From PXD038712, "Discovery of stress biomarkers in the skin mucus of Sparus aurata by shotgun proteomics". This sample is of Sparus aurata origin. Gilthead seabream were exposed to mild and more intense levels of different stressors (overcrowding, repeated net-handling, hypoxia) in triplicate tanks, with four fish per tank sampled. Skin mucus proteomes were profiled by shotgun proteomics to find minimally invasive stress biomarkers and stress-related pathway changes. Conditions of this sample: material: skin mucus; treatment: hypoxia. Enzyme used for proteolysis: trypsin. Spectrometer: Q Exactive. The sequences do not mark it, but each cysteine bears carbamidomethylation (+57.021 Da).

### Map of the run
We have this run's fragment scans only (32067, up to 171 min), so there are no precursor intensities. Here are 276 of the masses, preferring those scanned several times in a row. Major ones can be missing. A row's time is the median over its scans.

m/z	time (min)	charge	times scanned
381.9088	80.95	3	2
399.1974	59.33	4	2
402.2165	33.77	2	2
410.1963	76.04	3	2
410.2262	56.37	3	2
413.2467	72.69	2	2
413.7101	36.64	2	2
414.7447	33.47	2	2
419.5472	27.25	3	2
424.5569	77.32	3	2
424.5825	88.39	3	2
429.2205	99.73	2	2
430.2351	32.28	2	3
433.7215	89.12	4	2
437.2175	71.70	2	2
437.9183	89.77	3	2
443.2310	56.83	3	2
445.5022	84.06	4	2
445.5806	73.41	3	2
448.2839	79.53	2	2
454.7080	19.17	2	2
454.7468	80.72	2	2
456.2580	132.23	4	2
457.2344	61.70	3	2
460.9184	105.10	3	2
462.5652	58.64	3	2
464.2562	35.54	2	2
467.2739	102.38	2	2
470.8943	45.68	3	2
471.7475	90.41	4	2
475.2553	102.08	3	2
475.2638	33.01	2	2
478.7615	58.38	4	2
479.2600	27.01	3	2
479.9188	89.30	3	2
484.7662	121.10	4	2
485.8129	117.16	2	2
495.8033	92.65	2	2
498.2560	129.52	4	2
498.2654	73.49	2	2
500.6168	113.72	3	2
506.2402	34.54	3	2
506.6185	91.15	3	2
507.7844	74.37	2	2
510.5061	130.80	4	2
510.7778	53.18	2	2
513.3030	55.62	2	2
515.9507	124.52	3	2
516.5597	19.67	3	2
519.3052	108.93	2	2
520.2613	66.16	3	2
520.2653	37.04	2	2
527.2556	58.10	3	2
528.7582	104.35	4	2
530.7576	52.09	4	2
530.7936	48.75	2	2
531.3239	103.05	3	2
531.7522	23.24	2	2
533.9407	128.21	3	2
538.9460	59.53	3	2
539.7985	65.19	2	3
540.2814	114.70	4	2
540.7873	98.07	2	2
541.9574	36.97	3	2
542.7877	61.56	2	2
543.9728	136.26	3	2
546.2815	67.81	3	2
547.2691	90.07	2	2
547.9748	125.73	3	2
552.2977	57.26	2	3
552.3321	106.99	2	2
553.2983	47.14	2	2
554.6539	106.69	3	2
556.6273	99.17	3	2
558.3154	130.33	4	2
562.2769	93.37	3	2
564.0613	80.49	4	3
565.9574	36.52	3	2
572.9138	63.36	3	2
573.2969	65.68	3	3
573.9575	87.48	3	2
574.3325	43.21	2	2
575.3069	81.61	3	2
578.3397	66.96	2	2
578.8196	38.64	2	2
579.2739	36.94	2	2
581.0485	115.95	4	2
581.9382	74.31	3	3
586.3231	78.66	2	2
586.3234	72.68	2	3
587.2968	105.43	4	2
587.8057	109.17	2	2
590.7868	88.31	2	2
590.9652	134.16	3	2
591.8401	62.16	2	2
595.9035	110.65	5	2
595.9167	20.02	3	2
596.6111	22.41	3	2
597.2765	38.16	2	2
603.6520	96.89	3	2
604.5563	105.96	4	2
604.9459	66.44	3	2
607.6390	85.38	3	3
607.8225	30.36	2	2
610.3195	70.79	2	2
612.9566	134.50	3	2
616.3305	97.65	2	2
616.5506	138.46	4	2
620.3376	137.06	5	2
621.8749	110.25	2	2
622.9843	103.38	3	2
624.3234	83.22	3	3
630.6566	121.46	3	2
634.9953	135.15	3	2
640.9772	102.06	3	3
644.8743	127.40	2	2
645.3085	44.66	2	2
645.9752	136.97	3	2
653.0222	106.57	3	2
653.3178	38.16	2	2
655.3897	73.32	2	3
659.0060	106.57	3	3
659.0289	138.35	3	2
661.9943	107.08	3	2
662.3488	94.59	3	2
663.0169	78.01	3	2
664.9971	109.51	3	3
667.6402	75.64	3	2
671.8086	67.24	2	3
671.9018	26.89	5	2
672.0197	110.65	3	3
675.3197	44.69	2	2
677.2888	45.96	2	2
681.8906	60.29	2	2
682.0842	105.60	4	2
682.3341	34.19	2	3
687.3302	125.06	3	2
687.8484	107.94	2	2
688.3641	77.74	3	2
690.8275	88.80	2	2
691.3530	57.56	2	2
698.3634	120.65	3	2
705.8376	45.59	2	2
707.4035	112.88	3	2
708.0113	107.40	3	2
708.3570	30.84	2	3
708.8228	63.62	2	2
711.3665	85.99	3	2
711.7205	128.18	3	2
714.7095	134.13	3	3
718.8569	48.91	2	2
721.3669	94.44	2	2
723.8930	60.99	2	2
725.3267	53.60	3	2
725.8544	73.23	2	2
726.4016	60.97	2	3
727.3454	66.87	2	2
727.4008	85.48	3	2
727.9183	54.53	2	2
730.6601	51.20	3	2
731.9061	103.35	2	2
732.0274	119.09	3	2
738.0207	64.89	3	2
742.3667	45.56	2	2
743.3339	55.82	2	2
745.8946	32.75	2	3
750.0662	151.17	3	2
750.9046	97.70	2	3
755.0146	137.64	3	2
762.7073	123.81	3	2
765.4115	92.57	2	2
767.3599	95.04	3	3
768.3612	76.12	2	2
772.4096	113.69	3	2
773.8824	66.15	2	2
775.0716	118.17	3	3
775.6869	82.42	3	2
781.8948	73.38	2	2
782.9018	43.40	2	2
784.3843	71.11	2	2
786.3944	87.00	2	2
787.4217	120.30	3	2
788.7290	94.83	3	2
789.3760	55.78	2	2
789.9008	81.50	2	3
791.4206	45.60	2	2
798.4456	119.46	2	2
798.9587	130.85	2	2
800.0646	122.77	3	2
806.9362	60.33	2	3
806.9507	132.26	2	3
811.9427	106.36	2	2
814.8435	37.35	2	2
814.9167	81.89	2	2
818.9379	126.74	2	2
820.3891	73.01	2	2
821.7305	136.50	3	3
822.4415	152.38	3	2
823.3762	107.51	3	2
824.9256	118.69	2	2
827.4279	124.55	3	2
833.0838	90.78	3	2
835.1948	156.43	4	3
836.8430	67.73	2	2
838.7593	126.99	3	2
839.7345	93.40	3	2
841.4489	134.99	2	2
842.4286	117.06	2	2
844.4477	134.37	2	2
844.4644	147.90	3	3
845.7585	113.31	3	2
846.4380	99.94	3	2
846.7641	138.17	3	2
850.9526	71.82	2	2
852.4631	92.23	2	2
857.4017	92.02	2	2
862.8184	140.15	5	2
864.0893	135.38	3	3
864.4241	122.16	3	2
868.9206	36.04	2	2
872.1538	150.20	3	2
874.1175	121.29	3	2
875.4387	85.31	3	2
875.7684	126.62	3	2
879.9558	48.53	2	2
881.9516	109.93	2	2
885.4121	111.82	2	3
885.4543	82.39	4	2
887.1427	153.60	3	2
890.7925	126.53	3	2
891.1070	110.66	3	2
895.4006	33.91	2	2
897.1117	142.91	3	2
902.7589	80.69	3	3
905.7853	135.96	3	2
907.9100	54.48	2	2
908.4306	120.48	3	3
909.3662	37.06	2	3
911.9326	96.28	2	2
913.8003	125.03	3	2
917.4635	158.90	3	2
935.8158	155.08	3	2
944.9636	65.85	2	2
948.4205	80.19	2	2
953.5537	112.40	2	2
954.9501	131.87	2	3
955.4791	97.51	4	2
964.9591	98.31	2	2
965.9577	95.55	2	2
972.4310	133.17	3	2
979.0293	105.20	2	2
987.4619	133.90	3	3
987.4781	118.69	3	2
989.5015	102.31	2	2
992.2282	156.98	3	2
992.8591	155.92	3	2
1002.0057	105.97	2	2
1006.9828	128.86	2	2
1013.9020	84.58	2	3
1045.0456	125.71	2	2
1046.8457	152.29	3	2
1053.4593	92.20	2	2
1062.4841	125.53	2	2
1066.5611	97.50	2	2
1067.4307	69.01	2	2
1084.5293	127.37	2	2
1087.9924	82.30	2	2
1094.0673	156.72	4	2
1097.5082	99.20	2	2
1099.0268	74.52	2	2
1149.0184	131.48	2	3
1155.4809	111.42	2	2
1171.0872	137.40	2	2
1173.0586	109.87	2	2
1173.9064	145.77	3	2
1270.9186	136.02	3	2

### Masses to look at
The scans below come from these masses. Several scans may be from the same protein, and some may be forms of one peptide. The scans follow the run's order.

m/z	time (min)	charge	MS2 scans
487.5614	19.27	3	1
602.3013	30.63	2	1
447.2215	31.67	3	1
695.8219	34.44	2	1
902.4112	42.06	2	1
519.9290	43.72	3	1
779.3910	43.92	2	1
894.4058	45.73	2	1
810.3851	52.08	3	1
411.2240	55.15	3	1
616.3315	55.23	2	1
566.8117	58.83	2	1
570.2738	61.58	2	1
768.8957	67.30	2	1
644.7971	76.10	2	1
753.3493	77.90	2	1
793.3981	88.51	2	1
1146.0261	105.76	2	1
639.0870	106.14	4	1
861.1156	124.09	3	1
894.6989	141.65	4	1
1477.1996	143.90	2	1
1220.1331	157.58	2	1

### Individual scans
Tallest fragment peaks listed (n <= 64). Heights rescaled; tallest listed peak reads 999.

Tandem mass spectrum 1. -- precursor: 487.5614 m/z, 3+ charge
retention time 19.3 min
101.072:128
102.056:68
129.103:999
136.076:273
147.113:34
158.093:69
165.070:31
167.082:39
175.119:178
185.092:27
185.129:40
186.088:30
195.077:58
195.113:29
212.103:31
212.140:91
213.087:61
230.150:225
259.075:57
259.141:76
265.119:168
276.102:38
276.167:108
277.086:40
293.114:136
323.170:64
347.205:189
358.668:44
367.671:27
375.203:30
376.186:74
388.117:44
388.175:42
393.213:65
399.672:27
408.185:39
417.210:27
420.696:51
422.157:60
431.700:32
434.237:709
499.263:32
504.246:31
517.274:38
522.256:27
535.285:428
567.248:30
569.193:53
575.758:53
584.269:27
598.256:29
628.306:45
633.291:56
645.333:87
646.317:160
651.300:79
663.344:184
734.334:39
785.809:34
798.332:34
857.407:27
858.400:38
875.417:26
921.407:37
Assignment: TKYEEM(ox)QTSATR
Estimated confidence: very strong
Interpreted peaks:
434.237: y4
535.285: y5
136.076: imm(Y)
230.150: b2
347.205: y3
663.344: y6
175.119: y1
265.119: int. YE-CO
646.317: y6-NH3
293.114: int. YE
101.072: imm(Q)
276.167: y2
212.140: b2-H2O
645.333: y6-H2O
651.300: b5
259.141: y2-NH3
376.186: b3-NH3
158.093: y1-NH3
102.056: imm(E)
393.213: b3
323.170: y6-H2O²⁺
422.157: int. YEE
259.075: int. EM(ox)-H2O
633.291: b5-H2O
569.193: int. YEEM(ox)
277.086: int. EM(ox)
734.334: b6-CH4SO
517.274: y5-H2O
276.102: int. M(ox)Q
921.407: y8-H2O
798.332: b6
504.246: b4-H2O
375.203: b3-H2O
417.210: y4-NH3
522.256: b4
399.672: b6²⁺

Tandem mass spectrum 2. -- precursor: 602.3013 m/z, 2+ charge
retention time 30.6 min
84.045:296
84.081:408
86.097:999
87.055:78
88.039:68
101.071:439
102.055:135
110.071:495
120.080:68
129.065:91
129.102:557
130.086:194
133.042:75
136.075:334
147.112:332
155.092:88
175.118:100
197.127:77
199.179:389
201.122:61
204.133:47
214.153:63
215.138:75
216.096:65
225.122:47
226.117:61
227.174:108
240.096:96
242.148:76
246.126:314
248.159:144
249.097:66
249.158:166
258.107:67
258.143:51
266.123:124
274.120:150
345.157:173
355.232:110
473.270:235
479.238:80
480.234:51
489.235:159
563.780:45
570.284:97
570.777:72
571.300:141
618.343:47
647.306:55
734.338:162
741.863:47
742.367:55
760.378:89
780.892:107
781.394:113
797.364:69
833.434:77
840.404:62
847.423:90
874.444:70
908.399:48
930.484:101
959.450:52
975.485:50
Assignment: CLAVATDPQTK
Estimated confidence: strong
Interpreted peaks:
86.097: imm(L/I)
129.102: y1-H2O
101.071: imm(Q)
84.081: imm(K-NH3)
147.112: y1
246.126: a2
84.045: imm(Q-NH3)
473.270: y4
130.086: y1-NH3
345.157: b3
274.120: b2
248.159: y2
355.232: int. LAVA
930.484: y9
570.284: y5-H2O
760.378: y7
242.148: int. AVA
133.042: a1
88.039: imm(D)
742.367: y7-H2O

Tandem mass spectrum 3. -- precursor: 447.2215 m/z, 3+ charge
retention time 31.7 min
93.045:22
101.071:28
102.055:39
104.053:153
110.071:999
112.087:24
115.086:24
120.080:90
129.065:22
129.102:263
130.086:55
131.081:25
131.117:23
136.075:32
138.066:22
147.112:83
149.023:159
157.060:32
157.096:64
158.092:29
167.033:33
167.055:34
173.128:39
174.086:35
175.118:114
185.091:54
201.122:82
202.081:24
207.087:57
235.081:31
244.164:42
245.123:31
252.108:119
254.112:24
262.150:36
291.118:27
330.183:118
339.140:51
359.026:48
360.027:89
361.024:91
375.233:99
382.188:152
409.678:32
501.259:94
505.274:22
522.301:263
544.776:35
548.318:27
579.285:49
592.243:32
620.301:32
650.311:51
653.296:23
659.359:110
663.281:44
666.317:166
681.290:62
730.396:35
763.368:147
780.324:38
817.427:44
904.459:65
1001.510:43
Assignment: HNSPSSAHFLSR
Estimated confidence: very strong
Interpreted peaks:
110.071: imm(H)
522.301: y4
252.108: b2
330.183: y5²⁺
175.118: y1
659.359: y5
375.233: y3
501.259: y9²⁺
120.080: imm(F)
201.122: int. LS
904.459: y8
157.096: int. SP-CO
681.290: b7
185.091: int. SP
339.140: b3
817.427: y7
663.281: b7-H2O
1001.510: y9
173.128: int. LS-CO
262.150: y2
174.086: int. NS-CO
544.776: y10²⁺
730.396: y6
592.243: b6-H2O
409.678: b8²⁺
235.081: b2-NH3
245.123: y2-NH3
158.092: y1-NH3
202.081: int. NS
112.087: imm(R-NH3)
653.296: a7
505.274: y4-NH3

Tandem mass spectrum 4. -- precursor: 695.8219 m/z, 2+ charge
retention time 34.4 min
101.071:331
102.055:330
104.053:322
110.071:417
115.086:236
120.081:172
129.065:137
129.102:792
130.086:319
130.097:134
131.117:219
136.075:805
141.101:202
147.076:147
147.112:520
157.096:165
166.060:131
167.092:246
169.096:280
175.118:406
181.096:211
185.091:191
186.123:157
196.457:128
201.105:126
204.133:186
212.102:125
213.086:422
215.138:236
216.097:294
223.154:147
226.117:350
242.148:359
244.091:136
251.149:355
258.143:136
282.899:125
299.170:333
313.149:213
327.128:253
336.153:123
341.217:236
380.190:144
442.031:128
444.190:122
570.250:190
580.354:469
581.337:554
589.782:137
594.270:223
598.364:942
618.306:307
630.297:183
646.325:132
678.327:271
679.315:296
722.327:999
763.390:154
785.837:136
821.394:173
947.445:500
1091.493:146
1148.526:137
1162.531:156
Assignment: MPAGSPMTPTSEGK
Estimated confidence: very strong
Interpreted peaks:
129.102: y1-H2O
147.112: y1
947.445: y9
102.055: imm(E)
104.053: imm(M)
130.086: y1-NH3
618.306: y6
204.133: y2
630.297: y13²⁺
186.123: y2-H2O
1162.531: y12
1091.493: y11
201.105: a2
444.190: b5

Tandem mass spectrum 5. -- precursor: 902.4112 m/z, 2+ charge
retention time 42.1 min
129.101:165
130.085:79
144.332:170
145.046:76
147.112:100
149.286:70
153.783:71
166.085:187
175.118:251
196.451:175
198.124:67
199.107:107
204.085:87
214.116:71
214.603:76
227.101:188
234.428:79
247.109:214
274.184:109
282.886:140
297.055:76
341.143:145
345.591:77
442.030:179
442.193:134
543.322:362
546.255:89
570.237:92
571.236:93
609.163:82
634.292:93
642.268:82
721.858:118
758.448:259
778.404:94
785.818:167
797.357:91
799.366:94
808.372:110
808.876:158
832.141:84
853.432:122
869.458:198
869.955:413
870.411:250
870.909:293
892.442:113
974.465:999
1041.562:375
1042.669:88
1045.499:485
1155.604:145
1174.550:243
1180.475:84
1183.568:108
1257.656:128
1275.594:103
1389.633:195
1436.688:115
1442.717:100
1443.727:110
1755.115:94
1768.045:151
Assignment: TSPENTEAPSGVCAEVR
Estimated confidence: very strong
Interpreted peaks:
974.465: y9
1045.499: y10
175.118: y1
1174.550: y11
1389.633: y13
808.876: y15²⁺+i
341.143: int. PEN
442.193: int. PENT
808.372: y15²⁺
274.184: y2
1275.594: y12
799.366: y15-H2O²⁺
634.292: y5
571.236: int. PENTE
642.268: int. PENTEA

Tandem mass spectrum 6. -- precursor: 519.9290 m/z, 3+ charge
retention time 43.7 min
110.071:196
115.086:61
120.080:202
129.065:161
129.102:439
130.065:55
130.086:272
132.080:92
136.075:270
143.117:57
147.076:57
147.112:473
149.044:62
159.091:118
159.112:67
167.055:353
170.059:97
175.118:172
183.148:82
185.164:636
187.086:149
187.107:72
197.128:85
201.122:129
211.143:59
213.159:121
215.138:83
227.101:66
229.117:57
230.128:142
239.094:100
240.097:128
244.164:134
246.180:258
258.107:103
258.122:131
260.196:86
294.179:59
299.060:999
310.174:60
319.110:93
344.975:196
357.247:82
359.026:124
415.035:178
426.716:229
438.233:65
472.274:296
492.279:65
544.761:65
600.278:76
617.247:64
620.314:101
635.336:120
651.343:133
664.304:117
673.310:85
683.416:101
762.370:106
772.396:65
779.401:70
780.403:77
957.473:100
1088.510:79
Assignment: VIEQMGQHYPEVK
Estimated confidence: very strong
Interpreted peaks:
185.164: a2
147.112: y1
129.102: y1-H2O
472.274: y4
130.086: y1-NH3
136.075: imm(Y)
246.180: y2
110.071: imm(H)
213.159: b2
635.336: y5
664.304: y11-H2O²⁺
957.473: y8
673.310: y11²⁺
1088.510: y9
600.278: y10-NH3²⁺
772.396: y6
544.761: y9²⁺

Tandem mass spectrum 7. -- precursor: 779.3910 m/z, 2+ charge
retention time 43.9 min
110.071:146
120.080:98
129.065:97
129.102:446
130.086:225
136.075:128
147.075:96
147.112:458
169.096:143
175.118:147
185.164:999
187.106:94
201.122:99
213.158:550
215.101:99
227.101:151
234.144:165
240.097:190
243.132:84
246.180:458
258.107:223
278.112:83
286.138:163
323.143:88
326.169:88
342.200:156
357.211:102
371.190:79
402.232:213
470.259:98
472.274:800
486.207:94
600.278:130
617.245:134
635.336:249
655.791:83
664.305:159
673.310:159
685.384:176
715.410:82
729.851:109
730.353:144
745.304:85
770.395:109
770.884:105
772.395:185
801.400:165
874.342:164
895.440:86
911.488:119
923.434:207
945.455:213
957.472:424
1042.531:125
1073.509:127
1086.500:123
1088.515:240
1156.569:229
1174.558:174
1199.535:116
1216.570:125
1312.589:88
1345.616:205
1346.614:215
Same neutral mass as scan 6, in a different charge state and at about the same time. The peaks in common include scan 6's y1, y2, y4, y5, y6, y8, y9 and y11²⁺.
Assignment: VIEQMGQHYPEVK
Estimated confidence: very strong
Interpreted peaks:
185.164: a2
472.274: y4
213.158: b2
147.112: y1
246.180: y2
129.102: y1-H2O
957.472: y8
635.336: y5
1088.515: y9
130.086: y1-NH3
258.107: int. EQ
1346.614: y11+i
923.434: b8
1345.616: y11
240.097: int. EQ-H2O
772.395: y6
664.305: y11-H2O²⁺
673.310: y11²⁺
342.200: b3
227.101: int. PE
110.071: imm(H)
730.353: y12²⁺+i
600.278: y10-NH3²⁺
136.075: imm(Y)
1216.570: y10
1086.500: b9
1199.535: y10-NH3
729.851: y12²⁺
357.211: y3-H2O
470.259: b4
486.207: int. GQHY
1312.589: b11
323.143: int. GQH
326.169: int. PEV
895.440: a8
243.132: int. IE
371.190: int. IEQ
Looks chimeric with: VDAVTQGSPACGAGLR (2+), giving y1 175.118, b2 215.101, b3 286.138, y8 801.400, y10 945.455, y11 1073.509, y12 1174.558

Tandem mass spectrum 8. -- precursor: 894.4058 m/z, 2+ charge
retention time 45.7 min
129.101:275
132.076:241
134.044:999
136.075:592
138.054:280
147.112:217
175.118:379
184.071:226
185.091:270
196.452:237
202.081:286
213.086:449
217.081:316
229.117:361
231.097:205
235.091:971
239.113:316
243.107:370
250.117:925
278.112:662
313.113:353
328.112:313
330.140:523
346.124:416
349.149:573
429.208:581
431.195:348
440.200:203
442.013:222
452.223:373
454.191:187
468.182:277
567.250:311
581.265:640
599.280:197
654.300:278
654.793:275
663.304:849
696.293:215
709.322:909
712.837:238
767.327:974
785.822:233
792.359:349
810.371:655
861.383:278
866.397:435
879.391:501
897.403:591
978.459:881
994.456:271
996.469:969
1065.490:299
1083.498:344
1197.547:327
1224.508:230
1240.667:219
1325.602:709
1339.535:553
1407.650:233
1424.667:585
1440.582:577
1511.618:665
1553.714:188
Assignment: no confident match
A peptide near this m/z would explain some peaks: NYATDDDQVAEDNYR (2+), giving y1 175.118, b2 278.112, b3 349.149, y3 452.223, y4 567.250, y5 696.293, y6 767.327, y7 866.397, y8 994.456, y10 1224.508, y11 1339.535, y12 1440.582, y13 1511.618

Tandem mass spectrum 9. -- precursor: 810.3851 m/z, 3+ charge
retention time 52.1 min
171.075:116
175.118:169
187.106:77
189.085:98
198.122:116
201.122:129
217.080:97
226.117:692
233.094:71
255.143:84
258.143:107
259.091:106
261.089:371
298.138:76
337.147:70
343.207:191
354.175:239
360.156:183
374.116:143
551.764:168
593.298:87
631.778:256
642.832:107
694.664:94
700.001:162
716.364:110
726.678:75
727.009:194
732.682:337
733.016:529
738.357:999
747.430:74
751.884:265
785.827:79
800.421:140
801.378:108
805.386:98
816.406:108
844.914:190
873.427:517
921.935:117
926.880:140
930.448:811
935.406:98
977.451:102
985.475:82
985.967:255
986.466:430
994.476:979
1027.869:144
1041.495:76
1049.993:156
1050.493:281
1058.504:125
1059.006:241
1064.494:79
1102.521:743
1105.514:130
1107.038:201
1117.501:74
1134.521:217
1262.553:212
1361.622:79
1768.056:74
Assignment: TDPQQNGGEAFVNRDGTVAEAPR
Estimated confidence: very strong
Interpreted peaks:
738.357: y21³⁺
994.476: y19²⁺
930.448: y18²⁺
873.427: y17²⁺
986.466: y19-NH3²⁺+i
1050.493: y20-NH3²⁺+i
751.884: y14²⁺
985.967: y19-NH3²⁺
1059.006: y20²⁺+i
354.175: int. PQQ
1107.038: y21²⁺
343.207: y3
844.914: y16²⁺
175.118: y1
1049.993: y20-NH3²⁺
800.421: y8
1058.504: y20²⁺
921.935: y18-NH3²⁺
716.364: y13²⁺
816.406: y15²⁺
258.143: int. GTV
642.832: y12²⁺
189.085: a2
217.080: b2
593.298: y11²⁺
255.143: y2-NH3
985.475: y19-H2O²⁺
298.138: int. EAP

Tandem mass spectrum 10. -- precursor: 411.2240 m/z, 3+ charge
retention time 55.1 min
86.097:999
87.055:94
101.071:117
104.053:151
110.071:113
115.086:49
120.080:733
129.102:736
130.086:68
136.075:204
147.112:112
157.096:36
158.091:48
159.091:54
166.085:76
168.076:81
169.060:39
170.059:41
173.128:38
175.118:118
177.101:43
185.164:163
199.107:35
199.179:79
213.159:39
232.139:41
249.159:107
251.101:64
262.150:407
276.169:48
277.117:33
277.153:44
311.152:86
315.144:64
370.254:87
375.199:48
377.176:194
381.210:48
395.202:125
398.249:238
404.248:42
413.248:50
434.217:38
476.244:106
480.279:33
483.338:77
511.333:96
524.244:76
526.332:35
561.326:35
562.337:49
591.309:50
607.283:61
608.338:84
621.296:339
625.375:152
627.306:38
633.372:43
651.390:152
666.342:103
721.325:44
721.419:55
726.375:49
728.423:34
Assignment: RGLAINMVDSR
Estimated confidence: very strong
Interpreted peaks:
86.097: imm(L/I)
262.150: y2
398.249: b4
377.176: y3
625.375: b6
104.053: imm(M)
175.118: y1
476.244: y4
511.333: b5
87.055: imm(N)
370.254: a4
483.338: a5
607.283: y5
158.091: y1-NH3
721.325: y6
Looks chimeric with: VLQVSFK (2+), giving y1 147.112, b2 213.159, y3 381.210, y4 480.279, y5 608.338, y6 721.419

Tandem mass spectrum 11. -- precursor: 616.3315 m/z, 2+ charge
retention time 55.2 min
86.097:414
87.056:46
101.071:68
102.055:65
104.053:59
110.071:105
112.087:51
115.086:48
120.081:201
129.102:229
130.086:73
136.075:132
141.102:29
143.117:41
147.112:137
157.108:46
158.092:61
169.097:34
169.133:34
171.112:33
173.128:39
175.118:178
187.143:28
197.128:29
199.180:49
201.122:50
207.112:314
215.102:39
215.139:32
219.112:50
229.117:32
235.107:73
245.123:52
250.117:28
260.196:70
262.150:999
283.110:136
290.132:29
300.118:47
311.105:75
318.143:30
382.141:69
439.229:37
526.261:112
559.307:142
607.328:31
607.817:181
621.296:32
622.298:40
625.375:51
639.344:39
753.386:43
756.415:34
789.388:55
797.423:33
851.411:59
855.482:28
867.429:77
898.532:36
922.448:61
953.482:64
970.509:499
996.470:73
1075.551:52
The same neutral mass as scan 10, in a different charge state and at about the same time. The peaks in common include that scan's b6, y1 and y2.
Assignment: RGLAINMVDSR
Estimated confidence: very strong
Interpreted peaks:
262.150: y2
970.509: b9
86.097: imm(L/I)
607.817: precursor-NH3²⁺
175.118: y1
953.482: b9-NH3
158.092: y1-NH3
104.053: imm(M)
245.123: y2-NH3
1075.551: y10
112.087: imm(R-NH3)
625.375: b6
87.056: imm(N)
157.108: y1-H2O
143.117: int. GL-CO
215.102: int. VD
756.415: b7
171.112: int. GL
607.328: precursor-H2O²⁺
855.482: b8
Looks chimeric with: SFENNLSTYR (2+), giving b2 235.107, y3 439.229, y4 526.261, y5 639.344, y6 753.386, y7 867.429, y8 996.470

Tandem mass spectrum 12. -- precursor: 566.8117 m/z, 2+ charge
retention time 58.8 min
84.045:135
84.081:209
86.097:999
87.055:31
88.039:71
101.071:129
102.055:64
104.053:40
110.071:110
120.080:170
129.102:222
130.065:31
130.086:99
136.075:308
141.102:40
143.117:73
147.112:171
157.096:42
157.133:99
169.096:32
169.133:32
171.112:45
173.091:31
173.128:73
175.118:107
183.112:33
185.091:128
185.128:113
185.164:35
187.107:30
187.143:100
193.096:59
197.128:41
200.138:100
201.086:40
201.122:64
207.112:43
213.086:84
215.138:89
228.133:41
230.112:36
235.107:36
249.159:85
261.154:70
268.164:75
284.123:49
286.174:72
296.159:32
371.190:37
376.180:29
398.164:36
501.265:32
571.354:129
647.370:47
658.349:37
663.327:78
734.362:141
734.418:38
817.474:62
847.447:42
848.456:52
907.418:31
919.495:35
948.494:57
Assignment: IATLASSLDGGK
Estimated confidence: very strong
Interpreted peaks:
86.097: imm(L/I)
129.102: y1-H2O
84.081: imm(K-NH3)
147.112: y1
734.362: y8
185.128: b2
130.086: y1-NH3
157.133: a2
663.327: y7
268.164: b3-H2O
286.174: b3
88.039: imm(D)
261.154: y3
948.494: y10
847.447: y9
501.265: y11-H2O²⁺
187.107: y2-NH3
376.180: y4

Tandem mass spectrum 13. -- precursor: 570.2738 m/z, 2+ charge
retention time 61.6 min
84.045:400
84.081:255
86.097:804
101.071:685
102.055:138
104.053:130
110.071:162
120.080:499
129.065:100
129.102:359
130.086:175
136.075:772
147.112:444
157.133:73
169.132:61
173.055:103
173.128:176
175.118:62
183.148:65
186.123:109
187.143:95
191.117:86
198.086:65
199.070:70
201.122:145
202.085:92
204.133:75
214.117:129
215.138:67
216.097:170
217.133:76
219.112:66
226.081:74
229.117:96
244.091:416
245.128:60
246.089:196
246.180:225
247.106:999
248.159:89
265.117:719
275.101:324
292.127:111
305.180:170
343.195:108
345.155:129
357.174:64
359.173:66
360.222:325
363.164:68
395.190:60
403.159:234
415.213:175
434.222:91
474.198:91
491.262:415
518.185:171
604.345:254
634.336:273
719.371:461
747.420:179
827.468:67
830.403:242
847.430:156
Assignment: EYQDLMNVK
Estimated confidence: very strong
Interpreted peaks:
86.097: imm(L/I)
136.075: imm(Y)
265.117: a2
101.071: imm(Q)
719.371: y6
147.112: y1
491.262: y4
84.045: imm(E-H2O)
129.102: y1-H2O
360.222: y3
275.101: b2-H2O
84.081: imm(K-NH3)
604.345: y5
830.403: y7-NH3
403.159: b3-H2O
246.180: y2
246.089: int. MN
130.086: y1-NH3
415.213: y7-H2O²⁺
518.185: b4-H2O
847.430: y7
201.122: int. DL-CO
102.055: a1
104.053: imm(M)
345.155: int. MNV
214.117: int. NV
292.127: int. YQ
186.123: int. NV-CO
343.195: y3-NH3
229.117: int. DL
474.198: int. DLMN
359.173: int. LMN
357.174: int. QDL
Looks chimeric with: GDAFITVETGK (2+), giving b2 173.055, y2 204.133, b3 244.091, y3 305.180, y4 434.222, y6 634.336, y7 747.420

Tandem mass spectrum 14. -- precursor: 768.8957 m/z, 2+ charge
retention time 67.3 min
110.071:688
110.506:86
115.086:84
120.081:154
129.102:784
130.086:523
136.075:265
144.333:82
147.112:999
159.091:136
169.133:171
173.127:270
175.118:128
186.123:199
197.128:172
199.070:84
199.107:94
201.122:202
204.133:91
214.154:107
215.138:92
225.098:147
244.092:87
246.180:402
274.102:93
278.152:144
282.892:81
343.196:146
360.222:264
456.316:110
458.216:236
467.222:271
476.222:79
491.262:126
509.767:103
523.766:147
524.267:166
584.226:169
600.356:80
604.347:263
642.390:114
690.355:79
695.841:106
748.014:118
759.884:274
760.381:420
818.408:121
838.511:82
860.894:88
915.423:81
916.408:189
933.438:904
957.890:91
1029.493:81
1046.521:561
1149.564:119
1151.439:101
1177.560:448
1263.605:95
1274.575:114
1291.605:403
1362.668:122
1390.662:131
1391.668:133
Against scan 13, this peptide measures about 397.24 Da heavier. The peaks in common include scan 13's y1, y2, y3, y4 and y5.
Assignment: QIREYQDLMNVK
Estimated confidence: moderate
Other possibilities: QLREYQDLMNVK [very weak]
Interpreted peaks (best match):
147.112: y1
933.438: b7
129.102: y1-H2O
1046.521: b8
130.086: y1-NH3
1177.560: b9
760.381: precursor-NH3²⁺
1291.605: b10
246.180: y2
759.884: precursor-H2O²⁺
467.222: b7²⁺
136.075: imm(Y)
360.222: y3
604.347: y5
458.216: b7-H2O²⁺
916.408: b7-NH3
524.267: b8²⁺+i
523.766: b8²⁺
343.196: y3-NH3
1391.668: b11+i
1390.662: b11
491.262: y4
1362.668: a11
818.408: b6
1149.564: a9
1274.575: b10-NH3
214.154: a2
695.841: b11²⁺
1263.605: a10
244.092: int. QD
915.423: b7-H2O
1029.493: b8-NH3
690.355: b5

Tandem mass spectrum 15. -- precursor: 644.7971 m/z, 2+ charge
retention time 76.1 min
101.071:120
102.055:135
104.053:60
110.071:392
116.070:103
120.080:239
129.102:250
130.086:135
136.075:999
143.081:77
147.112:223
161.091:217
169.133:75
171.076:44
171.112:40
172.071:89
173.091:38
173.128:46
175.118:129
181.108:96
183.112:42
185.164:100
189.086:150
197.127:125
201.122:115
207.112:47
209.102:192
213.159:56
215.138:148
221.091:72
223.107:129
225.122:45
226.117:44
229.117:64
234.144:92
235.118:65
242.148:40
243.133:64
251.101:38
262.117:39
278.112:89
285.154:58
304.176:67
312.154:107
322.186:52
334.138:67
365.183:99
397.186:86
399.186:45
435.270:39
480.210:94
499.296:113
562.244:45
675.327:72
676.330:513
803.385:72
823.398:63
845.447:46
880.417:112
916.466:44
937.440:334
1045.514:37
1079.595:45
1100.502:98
Assignment: TSYGGFPVDSMK
Estimated confidence: very strong
Interpreted peaks:
136.075: imm(Y)
676.330: y6
937.440: y9
129.102: y1-H2O
120.080: imm(F)
147.112: y1
161.091: a2
189.086: b2
130.086: y1-NH3
223.107: int. SY-CO
197.127: int. PV
880.417: y8
312.154: int. PVD
365.183: y3
1100.502: y10
480.210: y4
278.112: int. YGG
169.133: int. PV-CO
221.091: int. YG
334.138: b3-H2O
823.398: y7
104.053: imm(M)
399.186: int. PVDS
171.076: b2-H2O
262.117: int. GGF
251.101: int. SY

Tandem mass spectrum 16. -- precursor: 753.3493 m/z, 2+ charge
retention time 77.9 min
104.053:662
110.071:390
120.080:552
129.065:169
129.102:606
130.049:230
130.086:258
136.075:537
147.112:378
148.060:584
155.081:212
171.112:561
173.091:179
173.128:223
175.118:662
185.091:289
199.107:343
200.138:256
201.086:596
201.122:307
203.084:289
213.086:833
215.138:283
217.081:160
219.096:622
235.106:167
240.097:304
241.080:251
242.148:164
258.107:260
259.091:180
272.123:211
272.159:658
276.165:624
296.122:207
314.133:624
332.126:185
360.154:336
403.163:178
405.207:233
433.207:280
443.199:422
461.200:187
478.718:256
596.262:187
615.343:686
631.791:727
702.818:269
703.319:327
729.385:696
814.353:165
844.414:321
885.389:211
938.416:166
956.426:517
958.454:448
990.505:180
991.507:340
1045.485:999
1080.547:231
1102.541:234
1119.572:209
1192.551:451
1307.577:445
Assignment: TPDFSNDNPLETR
Estimated confidence: very strong
Interpreted peaks:
1045.485: y9
729.385: y6
615.343: y5
175.118: y1
276.165: y2
314.133: b3
171.112: a2
120.080: imm(F)
1192.551: y10
958.454: y8
1307.577: y11
199.107: b2
360.154: int. PDF
703.319: y12²⁺+i
844.414: y7
433.207: a4
702.818: y12²⁺
405.207: y3
296.122: b3-H2O
461.200: b4

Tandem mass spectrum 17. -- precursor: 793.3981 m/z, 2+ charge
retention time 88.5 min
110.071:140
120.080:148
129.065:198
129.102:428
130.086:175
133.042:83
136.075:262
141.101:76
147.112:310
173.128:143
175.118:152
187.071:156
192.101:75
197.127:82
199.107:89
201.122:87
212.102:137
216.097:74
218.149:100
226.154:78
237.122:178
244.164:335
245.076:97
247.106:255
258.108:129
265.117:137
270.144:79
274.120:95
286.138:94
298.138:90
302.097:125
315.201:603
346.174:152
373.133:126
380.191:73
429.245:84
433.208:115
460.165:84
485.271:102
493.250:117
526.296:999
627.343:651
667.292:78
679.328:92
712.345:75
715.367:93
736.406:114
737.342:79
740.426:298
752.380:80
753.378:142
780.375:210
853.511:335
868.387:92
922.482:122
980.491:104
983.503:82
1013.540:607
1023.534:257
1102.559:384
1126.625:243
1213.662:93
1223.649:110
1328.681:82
Assignment: AGEDSLCLLTPNPAK
Estimated confidence: very strong
Interpreted peaks:
526.296: y5
627.343: y6
1013.540: y9
315.201: y3
129.102: y1-H2O
853.511: y8
147.112: y1
740.426: y7
1126.625: y10
129.065: b2
130.086: y1-NH3
187.071: int. GE
212.102: int. PN
258.108: b3
373.133: b4
302.097: int. GED
218.149: y2
245.076: int. ED
274.120: int. LC
1213.662: y11
199.107: int. TP
201.122: y2-NH3
460.165: b5
429.245: y4
133.042: imm(C(cam))
1328.681: y12
380.191: int. PNPA

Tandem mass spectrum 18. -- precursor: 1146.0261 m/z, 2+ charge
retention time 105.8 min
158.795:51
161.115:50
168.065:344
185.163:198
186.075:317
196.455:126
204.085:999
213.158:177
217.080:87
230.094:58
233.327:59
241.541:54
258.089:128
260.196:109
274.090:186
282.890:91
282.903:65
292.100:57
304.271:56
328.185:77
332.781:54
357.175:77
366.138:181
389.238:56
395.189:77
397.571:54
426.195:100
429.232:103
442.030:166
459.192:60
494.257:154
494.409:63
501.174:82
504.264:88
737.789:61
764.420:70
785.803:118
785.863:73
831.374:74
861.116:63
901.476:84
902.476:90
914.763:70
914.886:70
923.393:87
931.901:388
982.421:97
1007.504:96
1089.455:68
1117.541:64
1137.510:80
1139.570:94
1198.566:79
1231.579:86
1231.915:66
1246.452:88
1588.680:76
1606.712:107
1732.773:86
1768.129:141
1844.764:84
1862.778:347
Assignment: IVDTPCNEMNTDHFLDEIK
Estimated confidence: strong
Interpreted peaks:
931.901: y15²⁺
1862.778: y15
185.163: a2
213.158: b2
260.196: y2
429.232: b4
982.421: y16²⁺
902.476: y7+i
504.264: y4
923.393: y15-NH3²⁺
1231.579: y10
901.476: y7
1844.764: y15-H2O
501.174: int. PCNE
1137.510: precursor-NH3²⁺
328.185: b3
1588.680: y13-NH3
764.420: y6
1089.455: y18²⁺
1117.541: y9
389.238: y3

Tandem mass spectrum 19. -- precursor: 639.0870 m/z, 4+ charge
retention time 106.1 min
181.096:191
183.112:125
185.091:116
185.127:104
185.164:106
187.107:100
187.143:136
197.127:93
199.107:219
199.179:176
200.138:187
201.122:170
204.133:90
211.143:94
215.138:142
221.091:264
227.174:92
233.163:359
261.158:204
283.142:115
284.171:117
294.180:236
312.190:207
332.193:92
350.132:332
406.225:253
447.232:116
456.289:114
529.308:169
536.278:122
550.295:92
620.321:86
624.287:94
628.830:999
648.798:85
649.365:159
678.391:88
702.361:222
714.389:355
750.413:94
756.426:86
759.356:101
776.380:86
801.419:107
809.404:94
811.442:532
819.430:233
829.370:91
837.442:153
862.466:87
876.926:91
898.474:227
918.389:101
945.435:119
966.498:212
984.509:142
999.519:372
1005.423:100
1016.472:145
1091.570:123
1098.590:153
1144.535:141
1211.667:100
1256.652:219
Assignment: ILEHGVTSFCPTLVTSPPAVYHK
Estimated confidence: very strong
Interpreted peaks:
811.442: y7
999.519: y9
714.389: y6
406.225: y7²⁺
294.180: int. PTL-H2O
819.430: b8-H2O
898.474: y8
966.498: b9-H2O
312.190: int. PTL
199.179: a2
649.365: b6
1098.590: y10
837.442: b8
984.509: b9
1144.535: b10
284.171: y2
447.232: y3
1211.667: y11
750.413: b7
227.174: b2
550.295: b5
776.380: y21³⁺

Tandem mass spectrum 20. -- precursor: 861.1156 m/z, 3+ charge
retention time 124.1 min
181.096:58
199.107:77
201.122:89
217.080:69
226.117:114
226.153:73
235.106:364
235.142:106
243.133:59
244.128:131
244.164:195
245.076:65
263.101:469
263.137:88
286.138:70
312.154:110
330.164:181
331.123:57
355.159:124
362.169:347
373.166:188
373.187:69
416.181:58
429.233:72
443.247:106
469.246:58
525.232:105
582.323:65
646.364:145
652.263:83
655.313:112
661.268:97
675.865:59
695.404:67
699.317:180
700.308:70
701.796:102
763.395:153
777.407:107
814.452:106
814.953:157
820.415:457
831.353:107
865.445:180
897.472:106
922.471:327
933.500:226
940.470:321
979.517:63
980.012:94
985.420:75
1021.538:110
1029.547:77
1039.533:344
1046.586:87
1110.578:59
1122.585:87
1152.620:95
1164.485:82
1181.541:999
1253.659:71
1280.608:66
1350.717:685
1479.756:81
Assignment: DFVYVSQDPKDQLLLGPTYGTPK
Estimated confidence: strong
Interpreted peaks:
263.101: b2
820.415: y8
235.106: a2
362.169: b3
933.500: y9
244.164: y2
814.953: y15²⁺+i
763.395: y7
814.452: y15²⁺
525.232: b4
980.012: y18²⁺+i
1046.586: y10
1029.547: y10-NH3
226.153: y2-H2O
695.404: int. PKDQLL
582.323: int. PKDQL
979.517: y18²⁺
1110.578: y20²⁺
331.123: int. SQD

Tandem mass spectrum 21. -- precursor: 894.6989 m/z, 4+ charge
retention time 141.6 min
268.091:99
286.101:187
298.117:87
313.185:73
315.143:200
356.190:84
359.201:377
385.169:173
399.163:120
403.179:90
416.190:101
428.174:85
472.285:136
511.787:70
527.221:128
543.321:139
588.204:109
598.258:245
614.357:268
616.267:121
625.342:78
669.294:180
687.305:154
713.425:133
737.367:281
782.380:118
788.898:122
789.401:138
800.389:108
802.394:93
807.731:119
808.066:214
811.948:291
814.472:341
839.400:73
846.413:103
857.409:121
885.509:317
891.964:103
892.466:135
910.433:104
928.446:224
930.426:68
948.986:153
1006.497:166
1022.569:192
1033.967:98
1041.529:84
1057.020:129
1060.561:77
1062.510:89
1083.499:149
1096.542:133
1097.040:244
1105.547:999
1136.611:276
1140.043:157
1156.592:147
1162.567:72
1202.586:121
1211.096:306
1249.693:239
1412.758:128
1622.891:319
Assignment: ETWQAALGALNPNPTDNCPLYLNHATVAALPSR
Estimated confidence: very strong
Interpreted peaks:
1105.547: y20²⁺
359.201: y3
814.472: y8
1622.891: y15
885.509: y9
1211.096: y22²⁺
811.948: y15²⁺
737.367: y20³⁺
1136.611: y11
614.357: y6
598.258: b5-H2O
1097.040: y20-NH3²⁺
1249.693: y12
928.446: b9
808.066: y22³⁺+i
315.143: int. WQ
1022.569: y10
669.294: b6-H2O
1006.497: y18²⁺
687.305: b6
948.986: y17²⁺
543.321: y5
472.285: y4
892.466: y16²⁺+i
1096.542: y20-H2O²⁺
713.425: y7
1057.020: y19²⁺
1412.758: y13
527.221: b4-H2O
1202.586: y22-NH3²⁺
616.267: b5
857.409: b8
399.163: b3-H2O
807.731: y22³⁺
782.380: b7-H2O
588.204: int. PTDNC
800.389: b7
910.433: b9-H2O
891.964: y16²⁺
416.190: int. TWQ
428.174: int. NPTD
1041.529: b10
356.190: int. GALN
313.185: int. AALG
839.400: b8-H2O
1162.567: y21²⁺
511.787: y10²⁺

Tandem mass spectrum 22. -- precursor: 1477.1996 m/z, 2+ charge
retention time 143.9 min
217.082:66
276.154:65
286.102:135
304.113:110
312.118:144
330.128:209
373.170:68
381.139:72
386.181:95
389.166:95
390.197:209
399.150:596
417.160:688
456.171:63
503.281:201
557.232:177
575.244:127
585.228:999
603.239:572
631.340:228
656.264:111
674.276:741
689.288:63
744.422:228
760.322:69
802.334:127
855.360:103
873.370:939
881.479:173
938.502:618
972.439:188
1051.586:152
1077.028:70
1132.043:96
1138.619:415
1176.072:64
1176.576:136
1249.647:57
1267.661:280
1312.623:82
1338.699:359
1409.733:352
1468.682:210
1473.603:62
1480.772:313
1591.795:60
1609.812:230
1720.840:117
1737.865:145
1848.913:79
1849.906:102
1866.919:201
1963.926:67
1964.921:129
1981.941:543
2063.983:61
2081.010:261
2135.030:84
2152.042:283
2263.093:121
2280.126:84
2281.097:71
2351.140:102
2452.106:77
Assignment: (ac)-ATDSWAQAVDEQEAAAESIGHLQLNEK
Estimated confidence: very strong
Interpreted peaks:
585.228: b5-H2O
873.370: b8
674.276: b6
417.160: b4
938.502: y8
399.150: b4-H2O
603.239: b5
1981.941: y18
1138.619: y10
1338.699: y12
1409.733: y13
1480.772: y14
2152.042: y20
1267.661: y11
2081.010: y19
1609.812: y15
631.340: y5
744.422: y6
1468.682: precursor-NH3²⁺
330.128: b3
390.197: y3
503.281: y4
1866.919: y17
972.439: b9
881.479: y7
1051.586: y9
1737.865: y16
312.118: b3-H2O
1176.576: y22²⁺+i
286.102: int. TDS-H2O
1964.921: y18-NH3
575.244: a5
802.334: b7
2263.093: y21-NH3
1720.840: y16-NH3
656.264: b6-H2O
304.113: int. TDS
855.360: b8-H2O
1849.906: y17-H2O+i
2351.140: y22
1132.043: y21-NH3²⁺
386.181: int. WAQ
389.166: a4
2135.030: y20-NH3
1312.623: y24²⁺
1848.913: y17-H2O
373.170: y3-NH3
1963.926: y18-H2O
217.082: int. TD
276.154: y2
1176.072: y22²⁺
1473.603: b13
2063.983: y19-NH3
1591.795: y15-H2O
1249.647: y11-H2O

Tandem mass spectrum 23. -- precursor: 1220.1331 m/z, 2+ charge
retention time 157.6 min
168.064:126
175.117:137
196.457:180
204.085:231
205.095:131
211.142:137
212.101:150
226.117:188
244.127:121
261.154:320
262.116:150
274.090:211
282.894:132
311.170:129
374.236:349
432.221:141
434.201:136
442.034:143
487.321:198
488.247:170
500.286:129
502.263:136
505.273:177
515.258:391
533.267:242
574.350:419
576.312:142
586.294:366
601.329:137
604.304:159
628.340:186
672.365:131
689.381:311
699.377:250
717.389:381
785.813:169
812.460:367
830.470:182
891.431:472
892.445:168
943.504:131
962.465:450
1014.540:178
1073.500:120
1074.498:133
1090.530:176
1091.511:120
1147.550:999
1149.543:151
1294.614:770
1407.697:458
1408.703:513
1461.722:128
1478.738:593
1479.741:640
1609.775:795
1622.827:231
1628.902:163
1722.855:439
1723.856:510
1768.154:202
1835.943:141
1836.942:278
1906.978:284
Assignment: ATGFGVALLMALFGQASDDSLLNK
Estimated confidence: very strong
Interpreted peaks:
1147.550: y11
1609.775: y15
1294.614: y12
1479.741: y14+i
1478.738: y14
1408.703: y13+i
1723.856: y16+i
891.431: y8
1407.697: y13
962.465: y9
1722.855: y16
574.350: y5
515.258: b6-H2O
717.389: b8
812.460: b9-H2O
586.294: b7-H2O
374.236: y3
261.154: y2
689.381: y6
1906.978: y18
1836.942: y17+i
699.377: b8-H2O
533.267: b6
487.321: y4
830.470: b9
1014.540: b11-H2O
505.273: a6
1090.530: y10
604.304: b7
212.101: b3-H2O
262.116: int. GFG
576.312: a7
1835.943: y17
434.201: b5
1074.498: y10-NH3+i
205.095: int. GF
943.504: b10-H2O
1461.722: y14-NH3
244.127: y2-NH3
1073.500: y10-NH3

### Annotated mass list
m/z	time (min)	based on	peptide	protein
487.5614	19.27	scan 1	TKYEEM(ox)QTSATR	Cytoskeletal type II keratin 8 (A0A1S6JYS2)
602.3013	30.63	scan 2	CLAVATDPQTK	SEC31A
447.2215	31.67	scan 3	HNSPSSAHFLSR	NPEPL1
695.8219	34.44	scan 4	MPAGSPMTPTSEGK	AHCYL2
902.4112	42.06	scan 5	TSPENTEAPSGVCAEVR	ATG16L1
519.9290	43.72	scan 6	VIEQMGQHYPEVK	DDX19B
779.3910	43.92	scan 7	VIEQMGQHYPEVK	DDX19B
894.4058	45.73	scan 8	unlabelled	-
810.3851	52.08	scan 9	TDPQQNGGEAFVNRDGTVAEAPR	AHCYL2
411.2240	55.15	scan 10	RGLAINMVDSR	DDX19B
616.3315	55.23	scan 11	RGLAINMVDSR	DDX19B
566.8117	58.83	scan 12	IATLASSLDGGK	ATP1A1
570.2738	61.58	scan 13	EYQDLMNVK	Cytoskeletal type II keratin 8 (A0A1S6JYS2)
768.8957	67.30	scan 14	QIREYQDLMNVK (I or L uncertain)	Cytoskeletal type II keratin 8 (A0A1S6JYS2)
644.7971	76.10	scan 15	TSYGGFPVDSMK	Cytoskeletal type II keratin 8 (A0A1S6JYS2)
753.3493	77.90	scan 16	TPDFSNDNPLETR	ATP1A1
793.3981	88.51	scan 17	AGEDSLCLLTPNPAK	AHCYL2
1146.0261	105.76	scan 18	IVDTPCNEMNTDHFLDEIK	NPEPL1
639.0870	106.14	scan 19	ILEHGVTSFCPTLVTSPPAVYHK	AMDHD2
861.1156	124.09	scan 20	DFVYVSQDPKDQLLLGPTYGTPK	HADHB
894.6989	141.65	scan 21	ETWQAALGALNPNPTDNCPLYLNHATVAALPSR	NPEPL1
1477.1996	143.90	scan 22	(ac)-ATDSWAQAVDEQEAAAESIGHLQLNEK	DDX19B
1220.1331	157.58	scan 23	ATGFGVALLMALFGQASDDSLLNK	NPEPL1

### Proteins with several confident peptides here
- Scans 1, 13, 14 and 15: 4 peptides of Cytoskeletal type II keratin 8 (A0A1S6JYS2). These scans cover residues 314-325, 400-411 and 446-457 of its 540 residues.
- Scans 3, 18, 21 and 23: 4 peptides of Aminopeptidase like 1 (NPEPL1, A0A671YI76). These scans cover residues 50-82, 86-97, 184-202 and 475-498 of its 523 residues.
- Scans 4, 9 and 17: 3 peptides of Adenosylhomocysteinase like 2 (AHCYL2, A0A671W028). These scans cover residues 24-37, 63-77 and 87-109 of its 640 residues.
- Scans 6, 7, 10, 11 and 22: 3 peptides of RNA helicase (DDX19B, A0A671WUJ4). These scans cover residues 2-28, 192-204 and 447-457 of its 490 residues.
- Scans 12 and 16: 2 peptides of Sodium/potassium-transporting ATPase subunit alpha (ATP1A1, A0A671YXF5). These scans cover residues 227-239 and 269-280 of its 1064 residues.